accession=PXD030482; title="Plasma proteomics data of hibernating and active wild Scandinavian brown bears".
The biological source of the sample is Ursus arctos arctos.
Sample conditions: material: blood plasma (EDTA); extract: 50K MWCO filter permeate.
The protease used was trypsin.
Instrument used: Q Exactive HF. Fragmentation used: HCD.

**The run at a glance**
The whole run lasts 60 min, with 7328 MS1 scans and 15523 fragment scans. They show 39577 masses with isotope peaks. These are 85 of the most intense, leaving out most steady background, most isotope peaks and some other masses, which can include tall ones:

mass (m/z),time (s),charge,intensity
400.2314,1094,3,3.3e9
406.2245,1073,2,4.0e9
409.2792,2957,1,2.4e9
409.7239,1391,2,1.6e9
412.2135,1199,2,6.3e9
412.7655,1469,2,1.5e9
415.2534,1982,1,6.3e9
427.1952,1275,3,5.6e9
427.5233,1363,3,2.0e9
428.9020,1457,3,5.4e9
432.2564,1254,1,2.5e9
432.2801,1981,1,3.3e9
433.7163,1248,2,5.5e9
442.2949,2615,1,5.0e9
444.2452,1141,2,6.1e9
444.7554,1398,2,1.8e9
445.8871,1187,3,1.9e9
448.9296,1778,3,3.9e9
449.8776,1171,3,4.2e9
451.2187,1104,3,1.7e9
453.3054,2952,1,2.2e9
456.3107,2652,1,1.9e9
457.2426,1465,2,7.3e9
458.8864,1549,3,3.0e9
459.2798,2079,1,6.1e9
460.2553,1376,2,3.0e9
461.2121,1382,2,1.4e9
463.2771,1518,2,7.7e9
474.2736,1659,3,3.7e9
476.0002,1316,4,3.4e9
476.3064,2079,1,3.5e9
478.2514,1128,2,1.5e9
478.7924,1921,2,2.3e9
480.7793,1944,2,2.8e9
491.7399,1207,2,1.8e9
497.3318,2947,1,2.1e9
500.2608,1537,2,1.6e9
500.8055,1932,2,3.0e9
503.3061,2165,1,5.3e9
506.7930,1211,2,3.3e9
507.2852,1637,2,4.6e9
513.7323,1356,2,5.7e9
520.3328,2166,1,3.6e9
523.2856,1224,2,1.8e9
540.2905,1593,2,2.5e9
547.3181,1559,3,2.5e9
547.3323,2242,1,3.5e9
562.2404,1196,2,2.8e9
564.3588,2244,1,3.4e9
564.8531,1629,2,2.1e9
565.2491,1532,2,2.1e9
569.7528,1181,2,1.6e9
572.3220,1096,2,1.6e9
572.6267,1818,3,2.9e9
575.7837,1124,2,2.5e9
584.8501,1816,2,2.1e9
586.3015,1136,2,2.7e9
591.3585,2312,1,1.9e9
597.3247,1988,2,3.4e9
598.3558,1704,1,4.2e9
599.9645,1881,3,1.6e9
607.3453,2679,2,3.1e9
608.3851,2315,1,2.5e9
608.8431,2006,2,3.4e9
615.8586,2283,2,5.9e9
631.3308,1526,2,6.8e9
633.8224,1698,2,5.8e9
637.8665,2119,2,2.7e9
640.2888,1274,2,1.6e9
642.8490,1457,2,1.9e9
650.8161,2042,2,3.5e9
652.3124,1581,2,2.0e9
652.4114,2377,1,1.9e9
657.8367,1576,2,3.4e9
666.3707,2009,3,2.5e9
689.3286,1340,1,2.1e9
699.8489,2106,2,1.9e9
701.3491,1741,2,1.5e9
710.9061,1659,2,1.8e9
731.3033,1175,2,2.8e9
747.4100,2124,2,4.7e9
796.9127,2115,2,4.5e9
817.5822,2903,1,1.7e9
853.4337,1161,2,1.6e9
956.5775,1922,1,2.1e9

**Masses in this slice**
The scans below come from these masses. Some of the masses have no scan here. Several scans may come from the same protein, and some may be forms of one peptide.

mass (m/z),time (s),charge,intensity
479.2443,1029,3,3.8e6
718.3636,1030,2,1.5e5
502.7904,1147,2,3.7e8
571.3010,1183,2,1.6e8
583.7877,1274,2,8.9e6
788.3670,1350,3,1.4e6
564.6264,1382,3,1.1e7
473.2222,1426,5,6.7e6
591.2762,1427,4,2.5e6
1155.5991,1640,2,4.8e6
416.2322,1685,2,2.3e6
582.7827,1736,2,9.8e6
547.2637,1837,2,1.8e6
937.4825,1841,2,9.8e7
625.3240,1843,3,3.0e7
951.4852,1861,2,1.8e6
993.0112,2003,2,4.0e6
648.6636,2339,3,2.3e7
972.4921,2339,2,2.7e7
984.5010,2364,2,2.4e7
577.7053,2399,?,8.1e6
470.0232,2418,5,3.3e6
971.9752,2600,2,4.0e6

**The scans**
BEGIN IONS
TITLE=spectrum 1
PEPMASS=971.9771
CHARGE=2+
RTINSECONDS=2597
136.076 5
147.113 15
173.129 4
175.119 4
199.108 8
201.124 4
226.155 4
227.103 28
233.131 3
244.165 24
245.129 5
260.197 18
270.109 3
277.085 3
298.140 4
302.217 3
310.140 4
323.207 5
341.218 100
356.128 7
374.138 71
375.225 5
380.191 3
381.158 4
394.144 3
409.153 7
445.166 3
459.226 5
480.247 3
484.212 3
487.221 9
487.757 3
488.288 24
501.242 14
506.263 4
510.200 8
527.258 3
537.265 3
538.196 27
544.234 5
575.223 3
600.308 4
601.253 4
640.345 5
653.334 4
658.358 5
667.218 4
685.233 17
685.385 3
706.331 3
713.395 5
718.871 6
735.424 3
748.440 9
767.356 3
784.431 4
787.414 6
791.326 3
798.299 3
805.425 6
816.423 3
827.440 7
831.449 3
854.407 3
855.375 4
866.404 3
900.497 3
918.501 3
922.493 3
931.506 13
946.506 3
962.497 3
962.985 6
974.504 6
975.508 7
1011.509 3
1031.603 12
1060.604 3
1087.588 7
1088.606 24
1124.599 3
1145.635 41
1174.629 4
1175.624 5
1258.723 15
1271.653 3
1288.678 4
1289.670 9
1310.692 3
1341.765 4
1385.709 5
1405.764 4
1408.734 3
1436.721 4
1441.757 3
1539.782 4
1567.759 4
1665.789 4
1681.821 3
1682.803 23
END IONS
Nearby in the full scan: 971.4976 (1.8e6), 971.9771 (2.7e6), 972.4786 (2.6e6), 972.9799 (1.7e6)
Explained peaks: 341.218 (y3), 374.138 (internal-PEM(+15.99)), 1145.635 (y11), 538.196 (b5), 244.165 (y2), 1088.606 (y10), 488.288 (y4), 685.233 (b6), 147.113 (y1), 1258.723 (y12), 1031.603 (y9), 487.221 (internal-PEM(+15.99)L), 748.440 (y6), 510.200 (a5), 356.128 (internal-PEM(+15.99)-H2O), 409.153 (b4), 323.207 (y3-H2O), 226.155 (y2-H2O), 298.140 (internal-APE), 784.431 (y15-CH4SO^2), 381.158 (a4), 1341.765 (y13-CH4SO), 667.218 (b6-H2O), 1405.764 (y13), 816.423 (y15^2)
Candidate: C(+39.99)PAPEM(+15.99)LGGPSVFIFPPK
Confidence: 70%
Source protein: Ig-like domain-containing protein (A0A452RR23, Ursus americanus), if the peptide is right

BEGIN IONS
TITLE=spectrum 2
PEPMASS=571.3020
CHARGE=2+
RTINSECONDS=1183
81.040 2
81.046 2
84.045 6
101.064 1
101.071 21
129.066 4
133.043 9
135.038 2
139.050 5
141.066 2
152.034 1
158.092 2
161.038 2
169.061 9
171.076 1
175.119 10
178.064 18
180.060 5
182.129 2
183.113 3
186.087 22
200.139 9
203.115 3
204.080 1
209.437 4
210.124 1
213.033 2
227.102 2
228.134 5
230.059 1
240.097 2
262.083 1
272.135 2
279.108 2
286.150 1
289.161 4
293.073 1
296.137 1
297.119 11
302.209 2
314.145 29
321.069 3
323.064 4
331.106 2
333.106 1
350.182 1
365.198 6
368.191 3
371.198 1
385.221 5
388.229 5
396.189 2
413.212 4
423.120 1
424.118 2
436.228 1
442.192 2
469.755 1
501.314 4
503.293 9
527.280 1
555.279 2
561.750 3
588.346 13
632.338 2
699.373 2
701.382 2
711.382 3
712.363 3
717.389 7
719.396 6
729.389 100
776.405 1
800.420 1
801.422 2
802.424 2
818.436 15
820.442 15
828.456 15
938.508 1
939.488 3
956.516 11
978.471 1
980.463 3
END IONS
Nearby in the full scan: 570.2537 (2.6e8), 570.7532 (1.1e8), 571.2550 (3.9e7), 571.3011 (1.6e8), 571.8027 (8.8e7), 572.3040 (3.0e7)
Explained peaks: 729.389 (y6), 314.145 (b3), 186.087 (b2), 101.071 (imm Q), 828.456 (y7), 297.119 (b3-NH3), 956.516 (y8), 175.119 (y1), 169.061 (b2-NH3), 503.293 (y4), 200.139 (internal-QV-CO), 365.198 (y6^2), 84.045 (imm E-H2O), 385.221 (y3-NH3), 228.134 (internal-QV), 413.212 (b4), 939.488 (y8-NH3), 712.363 (y6-NH3), 711.382 (y6-H2O), 396.189 (b4-NH3), 158.092 (a2), 555.279 (internal-PETNI), 632.338 (y5), 442.192 (internal-PETN), 227.102 (internal-PE), 938.508 (y8-H2O), 469.755 (y8-H2O^2), 286.150 (a3), 296.137 (b3-H2O)
Candidate: GQQVPETNIR
Confidence: 95%
Source protein: Ig-like domain-containing protein (A0A452RR23, Ursus americanus)

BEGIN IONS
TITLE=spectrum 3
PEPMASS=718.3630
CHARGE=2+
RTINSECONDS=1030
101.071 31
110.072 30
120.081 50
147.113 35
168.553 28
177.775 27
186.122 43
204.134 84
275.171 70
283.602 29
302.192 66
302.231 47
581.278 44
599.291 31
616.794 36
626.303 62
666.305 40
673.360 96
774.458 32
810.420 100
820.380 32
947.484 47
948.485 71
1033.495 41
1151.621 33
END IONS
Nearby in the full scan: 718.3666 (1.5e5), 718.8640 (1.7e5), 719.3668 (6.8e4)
Explained peaks: 810.420 (y8), 673.360 (y7), 204.134 (y2), 275.171 (y3), 626.303 (b6), 120.081 (imm F), 947.484 (y9), 581.278 (b11^2), 186.122 (y2-H2O), 1033.495 (b10), 616.794 (b12^2), 147.113 (y1), 820.380 (b8), 101.071 (imm Q), 110.072 (imm H)
Candidate: FGQGVHHGVNQAGK
Confidence: 99%
Source protein: Suprabasin (SBSN, A0A452UWB7, Ursus maritimus)

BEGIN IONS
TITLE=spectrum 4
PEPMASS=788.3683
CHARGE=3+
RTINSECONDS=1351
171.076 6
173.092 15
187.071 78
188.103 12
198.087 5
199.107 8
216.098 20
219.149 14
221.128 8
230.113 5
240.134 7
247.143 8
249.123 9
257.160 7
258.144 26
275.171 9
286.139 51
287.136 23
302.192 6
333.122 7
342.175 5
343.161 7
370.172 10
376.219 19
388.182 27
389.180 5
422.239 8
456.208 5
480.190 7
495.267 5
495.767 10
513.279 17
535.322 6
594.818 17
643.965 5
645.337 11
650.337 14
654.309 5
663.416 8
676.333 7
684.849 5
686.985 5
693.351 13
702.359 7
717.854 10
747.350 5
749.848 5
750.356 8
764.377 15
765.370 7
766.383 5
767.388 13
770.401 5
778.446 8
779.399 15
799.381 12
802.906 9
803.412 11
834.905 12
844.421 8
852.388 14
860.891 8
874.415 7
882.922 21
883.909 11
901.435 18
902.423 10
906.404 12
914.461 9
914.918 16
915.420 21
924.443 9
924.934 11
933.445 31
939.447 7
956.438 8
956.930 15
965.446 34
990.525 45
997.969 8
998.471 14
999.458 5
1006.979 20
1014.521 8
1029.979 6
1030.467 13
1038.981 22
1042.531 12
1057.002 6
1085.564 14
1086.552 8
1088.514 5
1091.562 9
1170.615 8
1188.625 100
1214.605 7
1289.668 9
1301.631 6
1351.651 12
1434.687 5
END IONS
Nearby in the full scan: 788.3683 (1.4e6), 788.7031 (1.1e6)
Explained peaks: 187.071 (b2), 286.139 (b3), 965.446 (y16^2), 933.445 (y16-CH4SO^2), 258.144 (a3), 1038.981 (y17^2), 882.922 (y15-CH4SO^2), 915.420 (y15^2 iso1), 1006.979 (y17-CH4SO^2), 376.219 (y3), 901.435 (y7), 513.279 (y4), 914.918 (y15^2), 764.377 (y6), 956.930 (y16-NH3^2), 650.337 (y5), 1085.564 (y9), 767.388 (y13-CH4SO^2), 1030.467 (y17-NH3^2), 834.905 (y14^2), 1351.651 (y11), 906.404 (y15-NH3^2), 799.381 (y13^2), 803.412 (y14-CH4SO^2 iso1), 717.854 (y12-CH4SO^2), 275.171 (y2), 802.906 (y14-CH4SO^2), 956.438 (y16-H2O^2), 750.356 (y12^2 iso1), 1014.521 (y8), 1214.605 (y10), 333.122 (internal-TC(+57.02)A), 676.333 (y11^2), 480.190 (internal-FTC(+57.02)A), 257.160 (y2-H2O), 1029.979 (y17-H2O^2), 1088.514 (y18^2), 495.267 (y4-H2O), 747.350 (y6-NH3), 749.848 (y12^2)
Candidate: GEVFTC(+57.02)AVM(+15.99)HEALHNHHTQK via the M+1 peak
Confidence: 99%
Source protein: Ig-like domain-containing protein (A0A452RR23, Ursus americanus)

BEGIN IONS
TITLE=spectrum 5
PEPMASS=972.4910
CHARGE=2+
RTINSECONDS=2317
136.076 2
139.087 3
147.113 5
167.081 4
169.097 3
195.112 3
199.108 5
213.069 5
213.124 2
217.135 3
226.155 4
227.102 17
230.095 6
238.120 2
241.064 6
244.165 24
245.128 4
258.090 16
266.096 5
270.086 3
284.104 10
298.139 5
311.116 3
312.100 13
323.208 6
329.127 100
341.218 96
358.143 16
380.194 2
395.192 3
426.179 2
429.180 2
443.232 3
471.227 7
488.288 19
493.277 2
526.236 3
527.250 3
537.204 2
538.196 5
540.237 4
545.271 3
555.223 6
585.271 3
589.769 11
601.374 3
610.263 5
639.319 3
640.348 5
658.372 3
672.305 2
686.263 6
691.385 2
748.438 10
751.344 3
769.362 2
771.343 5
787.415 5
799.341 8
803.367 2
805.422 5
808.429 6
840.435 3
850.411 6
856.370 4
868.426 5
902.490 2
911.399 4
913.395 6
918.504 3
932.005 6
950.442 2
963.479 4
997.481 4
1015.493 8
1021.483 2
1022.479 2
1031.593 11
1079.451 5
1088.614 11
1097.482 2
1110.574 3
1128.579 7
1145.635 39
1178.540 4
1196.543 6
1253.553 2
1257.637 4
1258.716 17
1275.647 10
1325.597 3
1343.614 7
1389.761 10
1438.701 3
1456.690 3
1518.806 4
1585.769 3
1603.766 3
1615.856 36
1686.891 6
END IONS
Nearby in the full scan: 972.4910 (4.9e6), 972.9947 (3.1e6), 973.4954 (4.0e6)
Explained peaks: 329.127 (b3), 341.218 (y3), 1145.635 (y11), 1615.856 (y15), 244.165 (y2), 488.288 (y4), 227.102 (internal-PE), 1258.716 (y12), 258.090 (b2), 358.143 (internal-PEM), 1088.614 (y10), 1031.593 (y9), 748.438 (y6), 1389.761 (y13), 799.341 (b7), 1343.614 (b13), 471.227 (internal-PEML), 323.208 (y3-H2O), 686.263 (b6), 808.429 (y15^2), 913.395 (b9), 555.223 (b5), 1196.543 (b12), 1686.891 (y16), 230.095 (a2), 199.108 (internal-PE-CO), 147.113 (y1), 298.139 (internal-APE), 1178.540 (b12-H2O), 1518.806 (y14), 226.155 (y2-H2O), 245.128 (internal-FP), 856.370 (b8), 963.479 (precursor-H2O^2), 311.116 (b3-H2O), 639.319 (internal-PAPEML), 526.236 (internal-PAPEM), 169.097 (internal-PA), 217.135 (internal-FP-CO), 1325.597 (b13-H2O), 395.192 (internal-PAPE), 601.374 (y5), 1456.690 (b14), 195.112 (internal-PP), 585.271 (internal-PEMLGG), 1603.766 (b15), 429.180 (internal-APEM), 426.179 (b4), 1097.482 (b11), 691.385 (internal-PSVFIF)
Candidate: C(+57.02)PAPEMLGGPSVFIFPPK
Confidence: 99%
Source protein: Ig-like domain-containing protein (A0A452RR23, Ursus americanus)

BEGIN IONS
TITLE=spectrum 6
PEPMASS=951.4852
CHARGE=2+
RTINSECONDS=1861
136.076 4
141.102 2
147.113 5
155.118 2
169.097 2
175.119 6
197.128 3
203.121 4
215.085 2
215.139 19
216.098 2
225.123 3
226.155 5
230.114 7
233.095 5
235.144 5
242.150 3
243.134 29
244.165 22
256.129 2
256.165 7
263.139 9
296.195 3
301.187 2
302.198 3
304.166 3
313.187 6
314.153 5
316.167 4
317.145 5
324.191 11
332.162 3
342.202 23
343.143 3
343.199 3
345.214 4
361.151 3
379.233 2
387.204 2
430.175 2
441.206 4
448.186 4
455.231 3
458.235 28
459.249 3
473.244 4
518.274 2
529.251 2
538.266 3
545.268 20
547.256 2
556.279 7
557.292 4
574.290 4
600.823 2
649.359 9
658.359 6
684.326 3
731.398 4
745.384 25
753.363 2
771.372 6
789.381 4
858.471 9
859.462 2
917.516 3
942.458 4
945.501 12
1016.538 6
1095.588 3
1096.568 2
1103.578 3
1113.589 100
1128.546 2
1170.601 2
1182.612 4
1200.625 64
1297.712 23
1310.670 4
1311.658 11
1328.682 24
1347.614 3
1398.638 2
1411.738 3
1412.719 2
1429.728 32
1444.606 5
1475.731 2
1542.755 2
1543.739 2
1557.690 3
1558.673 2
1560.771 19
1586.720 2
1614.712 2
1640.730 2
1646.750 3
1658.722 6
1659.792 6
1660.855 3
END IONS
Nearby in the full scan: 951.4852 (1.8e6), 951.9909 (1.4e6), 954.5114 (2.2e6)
Explained peaks: no assignments
Candidate: no peptide assigned

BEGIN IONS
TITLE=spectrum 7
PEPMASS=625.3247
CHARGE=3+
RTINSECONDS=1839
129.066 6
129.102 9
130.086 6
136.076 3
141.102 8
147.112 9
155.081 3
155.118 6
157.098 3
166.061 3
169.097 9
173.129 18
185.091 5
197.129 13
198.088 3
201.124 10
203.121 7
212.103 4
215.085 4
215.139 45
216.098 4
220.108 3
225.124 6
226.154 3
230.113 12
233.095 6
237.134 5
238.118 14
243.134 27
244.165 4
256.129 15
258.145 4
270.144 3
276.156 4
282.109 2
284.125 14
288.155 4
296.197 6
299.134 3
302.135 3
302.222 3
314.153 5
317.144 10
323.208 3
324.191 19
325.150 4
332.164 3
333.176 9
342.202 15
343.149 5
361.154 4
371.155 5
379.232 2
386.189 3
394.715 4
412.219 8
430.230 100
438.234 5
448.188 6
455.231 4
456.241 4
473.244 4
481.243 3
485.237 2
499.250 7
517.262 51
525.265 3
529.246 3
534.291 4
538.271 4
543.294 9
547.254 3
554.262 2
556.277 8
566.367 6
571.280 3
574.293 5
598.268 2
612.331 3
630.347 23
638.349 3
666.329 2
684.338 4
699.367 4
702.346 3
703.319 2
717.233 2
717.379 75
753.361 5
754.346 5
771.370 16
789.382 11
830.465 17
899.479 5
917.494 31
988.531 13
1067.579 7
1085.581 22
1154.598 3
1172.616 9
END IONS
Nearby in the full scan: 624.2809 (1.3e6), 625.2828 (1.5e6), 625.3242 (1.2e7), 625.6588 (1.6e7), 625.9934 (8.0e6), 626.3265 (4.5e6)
Explained peaks: 430.230 (y4), 717.379 (y7), 517.262 (y5), 215.139 (a2), 917.494 (y9), 243.134 (b2), 630.347 (y6), 1085.581 (y11), 324.191 (b3-H2O), 173.129 (internal-SL-CO), 830.465 (y8), 771.370 (b7-H2O), 342.202 (b3), 256.129 (internal-SPA), 284.125 (internal-PGE), 238.118 (internal-SPA-H2O), 988.531 (y10), 230.113 (internal-TQ), 789.382 (b7), 201.124 (internal-SL), 317.144 (internal-TQS), 1172.616 (y12), 543.294 (y11^2), 169.097 (internal-PA), 333.176 (y3), 147.112 (y1), 129.102 (y1-H2O), 141.102 (internal-PA-CO), 556.277 (b5-H2O), 412.219 (y4-H2O), 1067.579 (y11-H2O), 499.250 (y5-H2O), 225.124 (b2-H2O), 448.188 (internal-MTQS), 130.086 (y1-NH3), 233.095 (internal-MT), 899.479 (y9-H2O), 574.293 (b5), 185.091 (internal-SP), 371.155 (internal-SPGE), 314.153 (internal-VMT-H2O), 258.145 (y2-H2O), 473.244 (b4), 215.085 (internal-MT-H2O), 216.098 (internal-QS), 276.156 (y2), 361.154 (internal-MTQ), 288.155 (internal-SLS), 534.291 (y11-H2O^2), 455.231 (b4-H2O), 212.103 (internal-TQ-H2O), 684.338 (b6-H2O), 699.367 (y7-H2O), 1154.598 (y12-H2O), 155.081 (internal-PG), 702.346 (b6), 157.098 (internal-SP-CO), 332.164 (internal-VMT), 612.331 (y6-H2O), 299.134 (internal-TQS-H2O), 270.144 (internal-SLS-H2O), 198.088 (internal-QS-H2O)
Candidate: EIVMTQSPASLSLSPGEK
Confidence: 99%
Source protein: Ig-like domain-containing protein (A0A452TS96, Ursus maritimus)

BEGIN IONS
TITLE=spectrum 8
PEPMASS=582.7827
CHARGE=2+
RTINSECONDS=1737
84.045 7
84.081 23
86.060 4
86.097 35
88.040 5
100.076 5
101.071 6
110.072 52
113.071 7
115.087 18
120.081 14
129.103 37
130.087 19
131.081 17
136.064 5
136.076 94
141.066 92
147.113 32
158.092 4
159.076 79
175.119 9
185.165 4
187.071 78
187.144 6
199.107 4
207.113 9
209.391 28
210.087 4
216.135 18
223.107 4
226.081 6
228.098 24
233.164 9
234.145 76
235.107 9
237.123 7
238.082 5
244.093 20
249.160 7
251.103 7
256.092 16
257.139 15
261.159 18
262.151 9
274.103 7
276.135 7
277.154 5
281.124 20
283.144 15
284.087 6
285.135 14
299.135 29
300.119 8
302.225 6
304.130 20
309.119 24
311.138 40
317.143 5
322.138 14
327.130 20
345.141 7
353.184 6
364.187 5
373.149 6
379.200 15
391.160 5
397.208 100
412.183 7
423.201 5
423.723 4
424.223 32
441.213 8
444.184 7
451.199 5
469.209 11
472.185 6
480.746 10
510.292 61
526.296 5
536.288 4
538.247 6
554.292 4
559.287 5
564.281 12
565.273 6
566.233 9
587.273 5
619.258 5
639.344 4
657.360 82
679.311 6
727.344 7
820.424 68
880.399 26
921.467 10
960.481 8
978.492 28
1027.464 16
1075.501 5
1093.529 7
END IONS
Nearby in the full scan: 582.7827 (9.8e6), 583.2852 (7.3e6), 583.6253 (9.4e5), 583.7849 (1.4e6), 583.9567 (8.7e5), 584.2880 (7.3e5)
Explained peaks: 397.208 (y3), 136.076 (imm Y), 657.360 (y5), 159.076 (a2), 187.071 (b2), 234.145 (y2), 820.424 (y6), 510.292 (y4), 311.138 (internal-YF), 129.103 (y1-H2O), 86.097 (imm L/I), 147.113 (y1), 424.223 (internal-YFL), 978.492 (y8), 84.081 (imm K-NH3), 244.093 (b3), 327.130 (b4-H2O), 304.130 (internal-GTY-H2O), 130.087 (y1-NH3), 261.159 (internal-FL), 216.135 (y2-H2O), 256.092 (internal-DGT-H2O), 379.200 (y3-H2O), 283.144 (internal-YF-CO), 322.138 (internal-GTY), 120.081 (imm F), 469.209 (internal-GTYF), 480.746 (y8-H2O^2), 921.467 (y7), 233.164 (internal-FL-CO), 960.481 (y8-H2O), 345.141 (b4), 1093.529 (y9), 274.103 (internal-DGT), 251.103 (internal-YS), 412.183 (internal-TYF), 249.160 (internal-LY-CO), 226.081 (b3-H2O), 277.154 (internal-LY), 317.143 (a4), 1075.501 (y9-H2O), 88.040 (imm D), 364.187 (internal-LYS), 223.107 (internal-YS-CO), 639.344 (y5-H2O)
Candidate: ADGTYFLYSK
Confidence: 99%
Source protein: Ig-like domain-containing protein (A0A452RR23, Ursus americanus)

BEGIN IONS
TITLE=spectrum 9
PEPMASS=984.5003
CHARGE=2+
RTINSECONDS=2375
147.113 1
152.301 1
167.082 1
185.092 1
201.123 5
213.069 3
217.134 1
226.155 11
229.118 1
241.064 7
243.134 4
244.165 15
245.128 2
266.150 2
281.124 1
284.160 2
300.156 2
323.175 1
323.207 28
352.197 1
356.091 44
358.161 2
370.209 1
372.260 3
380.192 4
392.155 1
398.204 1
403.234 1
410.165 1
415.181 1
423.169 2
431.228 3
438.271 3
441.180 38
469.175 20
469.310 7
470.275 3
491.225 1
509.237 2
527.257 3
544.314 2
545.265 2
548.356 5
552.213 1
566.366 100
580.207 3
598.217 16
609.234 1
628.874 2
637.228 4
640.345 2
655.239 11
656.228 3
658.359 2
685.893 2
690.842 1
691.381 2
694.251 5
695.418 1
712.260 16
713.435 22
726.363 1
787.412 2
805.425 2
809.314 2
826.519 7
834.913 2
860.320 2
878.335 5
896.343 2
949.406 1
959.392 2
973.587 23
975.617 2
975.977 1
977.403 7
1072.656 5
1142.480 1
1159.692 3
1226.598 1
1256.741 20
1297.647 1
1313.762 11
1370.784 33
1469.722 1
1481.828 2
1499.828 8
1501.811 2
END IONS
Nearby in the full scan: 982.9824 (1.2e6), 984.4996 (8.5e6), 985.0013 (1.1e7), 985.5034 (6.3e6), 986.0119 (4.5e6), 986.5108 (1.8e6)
Explained peaks: 566.366 (y5), 356.091 (b3), 441.180 (a4), 1370.784 (y13), 323.207 (internal-PPK), 973.587 (y8), 713.435 (y6), 469.175 (b4), 1256.741 (y11), 598.217 (b5), 712.260 (b7), 244.165 (y2), 655.239 (b6), 226.155 (y2-H2O), 1313.762 (y12), 1499.828 (y14), 469.310 (y4), 977.403 (b10-H2O), 826.519 (y7), 241.064 (b2), 878.335 (b9-H2O), 694.251 (b7-H2O), 1072.656 (y9), 201.123 (internal-DL-CO), 637.228 (b6-H2O), 243.134 (internal-LE), 213.069 (a2), 1159.692 (y10), 431.228 (internal-PSVF), 580.207 (b5-H2O), 470.275 (internal-FPPK), 372.260 (y3), 300.156 (internal-LEG), 691.381 (internal-PSVFIF), 544.314 (internal-PSVFI), 245.128 (internal-FP), 628.874 (y11^2), 1481.828 (y14-H2O), 685.893 (y13^2), 809.314 (b8), 284.160 (internal-PSV), 896.343 (b9), 358.161 (internal-DLE), 266.150 (internal-PSV-H2O), 229.118 (internal-DL), 415.181 (internal-DLEG), 185.092 (internal-PS), 217.134 (internal-FP-CO), 1142.480 (b11), 167.082 (internal-PS-H2O), 147.113 (y1)
Candidate: C(+39.99)PDLEGGPSVFIFPPKPK
Confidence: 75%
Source protein: a variant or close relative of Ig-like domain-containing protein (A0A452RR23, Ursus americanus), if the peptide is right

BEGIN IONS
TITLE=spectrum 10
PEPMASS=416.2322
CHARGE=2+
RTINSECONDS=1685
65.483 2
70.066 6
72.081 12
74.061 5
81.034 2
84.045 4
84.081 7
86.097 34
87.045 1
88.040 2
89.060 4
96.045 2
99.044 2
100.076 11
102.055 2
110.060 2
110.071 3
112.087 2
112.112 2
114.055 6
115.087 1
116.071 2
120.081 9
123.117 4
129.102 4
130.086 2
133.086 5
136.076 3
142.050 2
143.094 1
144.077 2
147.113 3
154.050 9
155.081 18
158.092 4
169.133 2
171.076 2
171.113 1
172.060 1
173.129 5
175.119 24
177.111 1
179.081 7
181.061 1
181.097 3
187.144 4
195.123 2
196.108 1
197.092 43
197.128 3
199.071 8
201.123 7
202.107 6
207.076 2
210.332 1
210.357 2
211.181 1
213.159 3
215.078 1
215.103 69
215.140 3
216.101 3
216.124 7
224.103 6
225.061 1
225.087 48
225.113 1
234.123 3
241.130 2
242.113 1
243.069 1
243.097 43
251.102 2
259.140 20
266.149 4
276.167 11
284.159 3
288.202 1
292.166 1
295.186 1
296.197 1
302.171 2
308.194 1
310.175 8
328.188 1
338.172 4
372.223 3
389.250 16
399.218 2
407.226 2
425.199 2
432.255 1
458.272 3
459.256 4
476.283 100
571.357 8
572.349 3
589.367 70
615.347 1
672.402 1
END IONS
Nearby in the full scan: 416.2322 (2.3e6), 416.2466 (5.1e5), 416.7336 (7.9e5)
Explained peaks: 476.283 (y4), 589.367 (y5), 215.103 (a2), 225.087 (b2-H2O), 243.097 (b2), 86.097 (imm L/I), 175.119 (y1), 259.140 (y2-NH3), 389.250 (y3), 276.167 (y2), 571.357 (y5-H2O), 201.123 (internal-LS), 114.055 (a1), 173.129 (internal-LS-CO), 74.061 (imm T), 338.172 (b3-H2O), 158.092 (y1-NH3), 187.144 (internal-TL-CO), 459.256 (y4-NH3), 372.223 (y3-NH3), 458.272 (y4-H2O), 215.140 (internal-TL), 197.128 (internal-TL-H2O), 284.159 (internal-TLS-H2O), 112.087 (imm R-NH3), 142.050 (b1), 425.199 (b4-H2O), 302.171 (internal-TLS), 88.040 (imm D), 407.226 (precursor-H2O^2), 672.402 (y6-H2O), 295.186 (y5^2), 328.188 (a3)
Candidate: (+26.02)-DTLSITR
Confidence: 85%
Source protein: Ig-like domain-containing protein (A0A452RR23, Ursus americanus)

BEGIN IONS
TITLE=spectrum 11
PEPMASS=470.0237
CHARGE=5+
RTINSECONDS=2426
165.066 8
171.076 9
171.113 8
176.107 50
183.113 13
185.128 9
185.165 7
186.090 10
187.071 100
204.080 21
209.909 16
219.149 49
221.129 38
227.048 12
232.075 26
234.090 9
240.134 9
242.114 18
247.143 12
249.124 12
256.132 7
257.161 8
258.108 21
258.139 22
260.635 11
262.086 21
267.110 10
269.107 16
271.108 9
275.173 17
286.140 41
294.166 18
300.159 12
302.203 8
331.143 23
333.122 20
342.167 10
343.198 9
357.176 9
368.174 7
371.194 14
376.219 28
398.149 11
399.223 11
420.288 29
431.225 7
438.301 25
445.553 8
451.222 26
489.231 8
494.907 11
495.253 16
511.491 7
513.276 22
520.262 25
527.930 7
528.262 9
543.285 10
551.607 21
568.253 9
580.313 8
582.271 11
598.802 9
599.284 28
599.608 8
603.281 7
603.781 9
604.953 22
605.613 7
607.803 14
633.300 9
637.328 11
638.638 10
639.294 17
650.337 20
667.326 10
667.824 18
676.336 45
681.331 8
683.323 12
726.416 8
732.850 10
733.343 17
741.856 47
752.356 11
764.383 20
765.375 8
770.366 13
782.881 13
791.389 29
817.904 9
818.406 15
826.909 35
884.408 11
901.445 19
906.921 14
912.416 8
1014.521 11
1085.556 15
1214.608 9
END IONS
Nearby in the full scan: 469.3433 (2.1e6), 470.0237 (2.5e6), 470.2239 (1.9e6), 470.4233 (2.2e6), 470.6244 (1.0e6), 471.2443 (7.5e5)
Explained peaks: 187.071 (b2), 219.149 (internal-VF-CO), 741.856 (y12^2), 676.336 (y11^2), 286.140 (b3), 221.129 (internal-FT-CO), 826.909 (y14^2), 791.389 (y13^2), 599.284 (y10-NH3^2), 376.219 (y3), 232.075 (internal-C(+57.02)A), 451.222 (y7^2), 331.143 (internal-C(+57.02)AV), 513.276 (y4), 604.953 (y15^3), 204.080 (internal-C(+57.02)A-CO), 551.607 (y14^3), 262.086 (internal-TC(+57.02)), 650.337 (y5), 333.122 (internal-TC(+57.02)A), 764.383 (y6), 901.445 (y7), 667.824 (y11-NH3^2), 275.173 (y2), 733.343 (y12-NH3^2), 269.107 (internal-MH), 1085.556 (y9), 818.406 (y14-NH3^2), 607.803 (y10^2), 906.921 (y15^2), 782.881 (y13-NH3^2), 249.124 (internal-FT), 247.143 (internal-VF), 398.149 (internal-MHE), 494.907 (y12^3), 1014.521 (y8), 884.408 (y7-NH3), 667.326 (y11-H2O^2), 638.638 (y16^3), 732.850 (y12-H2O^2), 267.110 (internal-HE), 543.285 (y9^2), 528.262 (y13^3 iso1), 817.904 (y14-H2O^2), 598.802 (y10-H2O^2), 633.300 (y5-NH3), 185.128 (internal-AL), 1214.608 (y10), 234.090 (internal-TC(+57.02)-CO), 257.161 (y2-H2O), 171.113 (internal-AV), 368.174 (internal-VMH), 527.930 (y13^3)
Candidate: GEVFTC(+57.02)AVMHEALHNHHTQK
Confidence: 99%
Source protein: Ig-like domain-containing protein (A0A452RR23, Ursus americanus)

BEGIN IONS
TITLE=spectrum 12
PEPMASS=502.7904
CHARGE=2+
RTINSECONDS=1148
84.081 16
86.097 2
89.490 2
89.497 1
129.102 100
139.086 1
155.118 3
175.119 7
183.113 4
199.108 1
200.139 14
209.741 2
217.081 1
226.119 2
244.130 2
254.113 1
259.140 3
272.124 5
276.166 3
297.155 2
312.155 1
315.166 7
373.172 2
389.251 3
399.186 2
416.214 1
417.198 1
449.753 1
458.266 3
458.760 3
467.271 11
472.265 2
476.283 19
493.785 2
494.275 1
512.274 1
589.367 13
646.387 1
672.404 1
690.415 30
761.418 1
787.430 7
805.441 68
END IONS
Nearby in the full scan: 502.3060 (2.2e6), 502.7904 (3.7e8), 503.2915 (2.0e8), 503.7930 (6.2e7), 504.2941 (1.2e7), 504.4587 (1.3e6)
Against scan 10, this peptide measures about 173.12 Da heavier. Shared peaks include that scan's y1, y2, y3, y4 and y5. Moved by the same mass: that scan's b1 to 315.166 (b3 here), b2 to 416.214 (b4 here).
Explained peaks: 805.441 (y7), 690.415 (y6), 476.283 (y4), 84.081 (imm K-NH3), 200.139 (b2), 589.367 (y5), 467.271 (y8^2), 315.166 (b3), 787.430 (y7-H2O), 175.119 (y1), 183.113 (b2-NH3), 259.140 (y2-NH3), 276.166 (y2), 458.760 (y8-NH3^2), 389.251 (y3), 493.785 (precursor-H2O^2), 297.155 (b3-H2O), 399.186 (b4-NH3), 244.130 (internal-KD), 86.097 (imm L/I), 672.404 (y6-H2O), 494.275 (precursor-NH3^2), 417.198 (internal-DTLS), 512.274 (b5-NH3), 217.081 (internal-DT), 416.214 (b4)
Candidate: AKDTLSITR
Confidence: 99%
Source protein: Ig-like domain-containing protein (A0A452RR23, Ursus americanus)

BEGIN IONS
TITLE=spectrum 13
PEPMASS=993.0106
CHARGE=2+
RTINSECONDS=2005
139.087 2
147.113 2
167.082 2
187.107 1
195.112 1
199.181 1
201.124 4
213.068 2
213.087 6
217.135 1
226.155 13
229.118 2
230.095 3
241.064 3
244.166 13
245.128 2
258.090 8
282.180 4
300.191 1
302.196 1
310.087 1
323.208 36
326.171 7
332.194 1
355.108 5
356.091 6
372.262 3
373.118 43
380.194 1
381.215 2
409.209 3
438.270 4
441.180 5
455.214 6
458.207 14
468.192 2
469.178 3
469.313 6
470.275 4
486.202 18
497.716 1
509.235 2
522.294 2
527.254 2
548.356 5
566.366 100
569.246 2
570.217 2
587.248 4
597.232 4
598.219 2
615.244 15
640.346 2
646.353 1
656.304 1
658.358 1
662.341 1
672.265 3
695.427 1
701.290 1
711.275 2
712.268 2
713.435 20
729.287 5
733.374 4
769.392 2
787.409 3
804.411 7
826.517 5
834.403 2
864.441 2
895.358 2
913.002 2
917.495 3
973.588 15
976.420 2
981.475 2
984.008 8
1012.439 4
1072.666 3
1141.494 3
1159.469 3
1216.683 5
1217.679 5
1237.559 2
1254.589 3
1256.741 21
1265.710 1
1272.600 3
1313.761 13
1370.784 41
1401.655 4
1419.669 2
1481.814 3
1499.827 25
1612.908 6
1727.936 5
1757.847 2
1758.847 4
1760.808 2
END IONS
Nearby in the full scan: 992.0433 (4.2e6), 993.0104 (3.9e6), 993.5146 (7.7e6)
Explained peaks: 566.366 (y5), 373.118 (b3), 1370.784 (y13), 323.208 (internal-PPK), 1499.827 (y14), 1256.741 (y11), 713.435 (y6), 486.202 (b4), 615.244 (b5), 973.588 (y8), 458.207 (a4), 1313.761 (y12), 244.166 (y2), 226.155 (y2-H2O), 258.090 (b2), 984.008 (precursor-H2O^2), 326.171 (internal-PDL), 469.313 (y4), 455.214 (internal-PDLE), 213.087 (internal-PD), 1612.908 (y15), 1727.936 (y16), 729.287 (b7), 355.108 (b3-H2O), 826.517 (y7), 587.248 (a5), 597.232 (b5-H2O), 201.124 (internal-DL-CO), 1401.655 (b13-H2O), 470.275 (internal-FPPK), 1012.439 (b10), 672.265 (b6), 1481.814 (y14-H2O), 372.262 (y3), 1141.494 (b11-H2O), 230.095 (a2), 1272.600 (b12), 1254.589 (b12-H2O), 1419.669 (b13), 913.002 (y17^2), 468.192 (b4-H2O), 245.128 (internal-FP), 229.118 (internal-DL), 147.113 (y1), 895.358 (b9-H2O), 711.275 (b7-H2O), 187.107 (internal-SV), 701.290 (a7), 195.112 (internal-PP), 217.135 (internal-FP-CO)
Candidate: C(+57.02)PDLEGGPSVFIFPPKPK
Confidence: 99%
Source protein: a variant or close relative of Ig-like domain-containing protein (A0A452RR23, Ursus americanus)

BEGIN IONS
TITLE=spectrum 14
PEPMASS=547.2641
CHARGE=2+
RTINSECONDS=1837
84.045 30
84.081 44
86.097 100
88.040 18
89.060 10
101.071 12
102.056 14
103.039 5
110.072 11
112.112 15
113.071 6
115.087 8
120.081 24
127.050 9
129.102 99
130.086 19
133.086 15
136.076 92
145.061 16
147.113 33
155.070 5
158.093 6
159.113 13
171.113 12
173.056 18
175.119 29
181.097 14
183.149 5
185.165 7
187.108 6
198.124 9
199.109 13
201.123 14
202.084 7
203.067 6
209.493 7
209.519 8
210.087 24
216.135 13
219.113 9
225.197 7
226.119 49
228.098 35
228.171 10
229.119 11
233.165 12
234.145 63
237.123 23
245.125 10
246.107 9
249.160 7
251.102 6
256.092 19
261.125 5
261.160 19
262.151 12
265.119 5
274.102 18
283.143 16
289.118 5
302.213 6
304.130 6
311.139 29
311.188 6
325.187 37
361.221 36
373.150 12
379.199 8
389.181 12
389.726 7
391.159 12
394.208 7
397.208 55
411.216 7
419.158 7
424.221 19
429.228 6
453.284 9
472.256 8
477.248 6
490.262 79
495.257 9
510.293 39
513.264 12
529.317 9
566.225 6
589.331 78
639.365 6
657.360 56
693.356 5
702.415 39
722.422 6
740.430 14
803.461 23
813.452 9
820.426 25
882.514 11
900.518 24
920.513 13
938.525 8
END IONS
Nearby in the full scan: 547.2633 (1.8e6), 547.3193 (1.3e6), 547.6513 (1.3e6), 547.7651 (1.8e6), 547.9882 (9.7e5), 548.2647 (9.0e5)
Compared with scan 8, this peptide measures about 71.04 Da lighter. Recurring here: scan 8's y1, y2, y3, y4, y5 and y6. Moved by the same mass: scan 8's b3 to 173.056 (b2 here), b4 to 274.102 (b3 here).
Explained peaks: 86.097 (imm L/I), 129.102 (y1-H2O), 136.076 (imm Y), 234.145 (y2), 657.360 (y5), 397.208 (y3), 84.081 (imm K-NH3), 510.293 (y4), 147.113 (y1), 820.426 (y6), 120.081 (imm F), 130.086 (y1-NH3), 424.221 (internal-YFL), 256.092 (b3-H2O), 88.040 (a1), 173.056 (b2), 274.102 (b3), 145.061 (a2), 216.135 (y2-H2O), 246.107 (a3), 379.199 (y3-H2O), 419.158 (b4-H2O), 566.225 (b5-H2O)
Candidate: DGTYFLYSK
Confidence: 99%
Source protein: Ig-like domain-containing protein (A0A452RR23, Ursus americanus)

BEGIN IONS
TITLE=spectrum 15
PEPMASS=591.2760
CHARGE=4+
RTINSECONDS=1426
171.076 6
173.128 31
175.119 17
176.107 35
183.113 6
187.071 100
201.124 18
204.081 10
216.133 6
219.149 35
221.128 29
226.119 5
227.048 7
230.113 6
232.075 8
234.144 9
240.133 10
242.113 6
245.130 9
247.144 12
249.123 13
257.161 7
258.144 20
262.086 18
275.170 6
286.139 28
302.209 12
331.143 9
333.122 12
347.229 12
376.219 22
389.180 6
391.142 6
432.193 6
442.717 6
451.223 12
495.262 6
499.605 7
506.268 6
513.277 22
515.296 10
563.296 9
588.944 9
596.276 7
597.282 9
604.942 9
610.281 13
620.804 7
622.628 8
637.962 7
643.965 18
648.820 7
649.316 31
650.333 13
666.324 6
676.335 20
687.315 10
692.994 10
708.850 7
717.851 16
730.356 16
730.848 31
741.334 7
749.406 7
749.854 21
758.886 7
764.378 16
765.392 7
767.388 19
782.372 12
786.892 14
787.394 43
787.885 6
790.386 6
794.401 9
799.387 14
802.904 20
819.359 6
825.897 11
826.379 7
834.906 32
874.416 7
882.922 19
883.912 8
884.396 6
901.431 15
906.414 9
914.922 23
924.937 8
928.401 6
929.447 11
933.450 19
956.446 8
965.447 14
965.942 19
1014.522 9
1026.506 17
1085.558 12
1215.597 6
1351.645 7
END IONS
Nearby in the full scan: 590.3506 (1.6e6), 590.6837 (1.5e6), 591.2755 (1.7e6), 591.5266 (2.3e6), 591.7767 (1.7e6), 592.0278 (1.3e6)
Against scan 11, this peptide measures about 15.99 Da heavier. Recurring here: scan 11's y4, y5, y6, y7, y7^2, y8, y9 and y11^2. Shifted by that mass, divided by the ion's charge: that scan's y12^2 to 749.854, y13^2 to 799.387, y14^2 to 834.906, y15^2 to 914.922, y15^3 to 610.281.
Explained peaks: 187.071 (b2), 834.906 (y14^2), 286.139 (b3), 914.922 (y15^2), 513.277 (y4), 376.219 (y3), 749.854 (y12^2), 802.904 (y14-CH4SO^2), 676.335 (y11^2), 258.144 (a3), 767.388 (y13-CH4SO^2), 965.942 (y16^2 iso1), 882.922 (y15-CH4SO^2), 933.450 (y16-CH4SO^2), 643.965 (y16^3), 764.378 (y6), 717.851 (y12-CH4SO^2), 901.431 (y7), 965.447 (y16^2), 799.387 (y13^2), 650.333 (y5), 610.281 (y15^3), 333.122 (internal-TC(+57.02)A), 451.223 (y7^2), 1085.558 (y9), 825.897 (y14-H2O^2), 692.994 (y17^3), 906.414 (y15-NH3^2), 1014.522 (y8), 331.143 (internal-C(+57.02)AV), 956.446 (y16-H2O^2), 741.334 (y12-NH3^2), 1351.645 (y11), 257.161 (y2-H2O), 495.262 (y4-H2O), 275.170 (y2), 790.386 (y13-H2O^2), 432.193 (internal-TC(+57.02)AV)
Candidate: GEVFTC(+57.02)AVM(+15.99)HEALHNHHTQK
Confidence: 99%
Source protein: Ig-like domain-containing protein (A0A452RR23, Ursus americanus)

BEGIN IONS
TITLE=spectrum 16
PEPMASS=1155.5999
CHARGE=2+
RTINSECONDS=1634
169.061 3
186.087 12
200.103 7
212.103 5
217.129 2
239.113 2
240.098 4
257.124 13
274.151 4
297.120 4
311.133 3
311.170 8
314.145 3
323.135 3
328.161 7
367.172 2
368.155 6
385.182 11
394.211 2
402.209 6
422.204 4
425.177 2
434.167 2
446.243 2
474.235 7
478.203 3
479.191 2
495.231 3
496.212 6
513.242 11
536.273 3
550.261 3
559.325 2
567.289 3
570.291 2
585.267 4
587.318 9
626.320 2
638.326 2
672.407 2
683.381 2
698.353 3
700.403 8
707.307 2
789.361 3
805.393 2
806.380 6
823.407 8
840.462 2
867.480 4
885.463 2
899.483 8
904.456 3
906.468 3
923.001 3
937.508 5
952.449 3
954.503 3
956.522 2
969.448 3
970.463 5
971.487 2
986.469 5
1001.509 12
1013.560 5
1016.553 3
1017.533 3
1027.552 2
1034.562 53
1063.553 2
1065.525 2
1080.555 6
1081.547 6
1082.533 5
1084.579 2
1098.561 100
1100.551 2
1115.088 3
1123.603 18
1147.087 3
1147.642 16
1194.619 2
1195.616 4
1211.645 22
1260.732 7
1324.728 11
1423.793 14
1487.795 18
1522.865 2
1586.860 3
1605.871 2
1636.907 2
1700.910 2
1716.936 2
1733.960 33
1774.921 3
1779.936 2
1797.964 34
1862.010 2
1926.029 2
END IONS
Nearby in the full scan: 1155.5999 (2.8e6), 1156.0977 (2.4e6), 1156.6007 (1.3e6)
Explained peaks: no assignments
Candidate: none found

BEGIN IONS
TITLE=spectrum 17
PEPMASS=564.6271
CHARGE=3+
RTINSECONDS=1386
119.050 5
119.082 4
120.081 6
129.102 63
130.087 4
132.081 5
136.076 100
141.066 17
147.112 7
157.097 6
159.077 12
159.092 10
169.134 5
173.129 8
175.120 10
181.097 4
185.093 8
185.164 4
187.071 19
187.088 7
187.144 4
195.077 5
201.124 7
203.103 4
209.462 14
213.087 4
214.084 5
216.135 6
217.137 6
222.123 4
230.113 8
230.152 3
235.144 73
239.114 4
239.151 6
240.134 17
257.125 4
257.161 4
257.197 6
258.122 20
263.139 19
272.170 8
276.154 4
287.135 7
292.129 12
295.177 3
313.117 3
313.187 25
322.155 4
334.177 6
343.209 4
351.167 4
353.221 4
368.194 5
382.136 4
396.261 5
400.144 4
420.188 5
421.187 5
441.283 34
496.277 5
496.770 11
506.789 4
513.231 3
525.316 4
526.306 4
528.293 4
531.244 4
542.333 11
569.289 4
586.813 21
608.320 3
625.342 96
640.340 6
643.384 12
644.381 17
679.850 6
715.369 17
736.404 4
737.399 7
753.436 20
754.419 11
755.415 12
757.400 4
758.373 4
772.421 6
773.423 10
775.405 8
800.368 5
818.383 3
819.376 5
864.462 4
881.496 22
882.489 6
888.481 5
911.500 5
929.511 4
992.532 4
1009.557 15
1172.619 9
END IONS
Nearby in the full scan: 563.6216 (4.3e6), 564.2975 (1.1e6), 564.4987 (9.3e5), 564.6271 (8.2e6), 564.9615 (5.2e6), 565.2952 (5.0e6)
Explained peaks: 136.076 (imm Y), 625.342 (y6), 235.144 (a2), 881.496 (y8), 586.813 (y10^2), 753.436 (y7), 258.122 (internal-AW), 263.139 (b2), 715.369 (y12^2), 1009.557 (y9), 292.129 (internal-YQ), 496.770 (y9-NH3^2), 175.120 (y1), 159.092 (imm W), 1172.619 (y10), 272.170 (y2), 334.177 (b3), 679.850 (y11^2), 421.187 (internal-AWY), 420.188 (internal-YQQ), 736.404 (y7-NH3), 992.532 (y9-NH3), 257.161 (internal-QK), 343.209 (y3), 257.125 (internal-QQ), 864.462 (y8-NH3), 528.293 (y5), 608.320 (y6-NH3)
Candidate: YVAWYQQKPGQAPR
Confidence: 99%
Source protein: Ig-like domain-containing protein (A0A452TS96, Ursus maritimus)

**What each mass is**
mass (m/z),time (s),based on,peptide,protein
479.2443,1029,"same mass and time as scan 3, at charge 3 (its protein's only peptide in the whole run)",FGQGVHHGVNQAGK,SBSN (rests on one peptide)
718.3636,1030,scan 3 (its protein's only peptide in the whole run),FGQGVHHGVNQAGK,SBSN (rests on one peptide)
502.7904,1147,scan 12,AKDTLSITR,Ig-like domain-containing protein (A0A452RR23)
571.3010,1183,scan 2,GQQVPETNIR,Ig-like domain-containing protein (A0A452RR23)
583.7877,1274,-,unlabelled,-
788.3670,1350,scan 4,GEVFTC(+57.02)AVM(+15.99)HEALHNHHTQK via the M+1 peak,Ig-like domain-containing protein (A0A452RR23)
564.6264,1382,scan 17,YVAWYQQKPGQAPR,Ig-like domain-containing protein (A0A452TS96)
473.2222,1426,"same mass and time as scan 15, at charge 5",GEVFTC(+57.02)AVM(+15.99)HEALHNHHTQK,Ig-like domain-containing protein (A0A452RR23)
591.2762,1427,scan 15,GEVFTC(+57.02)AVM(+15.99)HEALHNHHTQK,Ig-like domain-containing protein (A0A452RR23)
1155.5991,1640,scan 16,unlabelled,-
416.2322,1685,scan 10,(+26.02)-DTLSITR,Ig-like domain-containing protein (A0A452RR23)
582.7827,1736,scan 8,ADGTYFLYSK,Ig-like domain-containing protein (A0A452RR23)
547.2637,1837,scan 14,DGTYFLYSK,Ig-like domain-containing protein (A0A452RR23)
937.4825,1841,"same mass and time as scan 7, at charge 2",EIVMTQSPASLSLSPGEK,Ig-like domain-containing protein (A0A452TS96)
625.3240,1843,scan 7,EIVMTQSPASLSLSPGEK,Ig-like domain-containing protein (A0A452TS96)
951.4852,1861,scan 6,unlabelled,-
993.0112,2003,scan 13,C(+57.02)PDLEGGPSVFIFPPKPK,a variant or close relative of Ig-like domain-containing protein (A0A452RR23)
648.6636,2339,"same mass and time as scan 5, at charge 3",C(+57.02)PAPEMLGGPSVFIFPPK,Ig-like domain-containing protein (A0A452RR23)
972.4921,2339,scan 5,C(+57.02)PAPEMLGGPSVFIFPPK,Ig-like domain-containing protein (A0A452RR23)
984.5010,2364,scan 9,C(+39.99)PDLEGGPSVFIFPPKPK (uncertain),"a variant or close relative of Ig-like domain-containing protein (A0A452RR23), if the peptide is right"
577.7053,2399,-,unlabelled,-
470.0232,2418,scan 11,GEVFTC(+57.02)AVMHEALHNHHTQK,Ig-like domain-containing protein (A0A452RR23)
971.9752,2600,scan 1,C(+39.99)PAPEM(+15.99)LGGPSVFIFPPK (uncertain),"Ig-like domain-containing protein (A0A452RR23), if the peptide is right"

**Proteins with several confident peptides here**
- Scans 2, 4, 5, 8, 10, 11, 12, 13, 14 and 15: 8 peptides of Ig-like domain-containing protein (A0A452RR23, Ursus americanus) or of its close relatives. Scans 1 and 9 may belong here too.
- Scans 7 and 17: 2 peptides of Ig-like domain-containing protein (A0A452TS96, Ursus maritimus). These scans cover residues 1-18 and 32-45 of its 97 residues.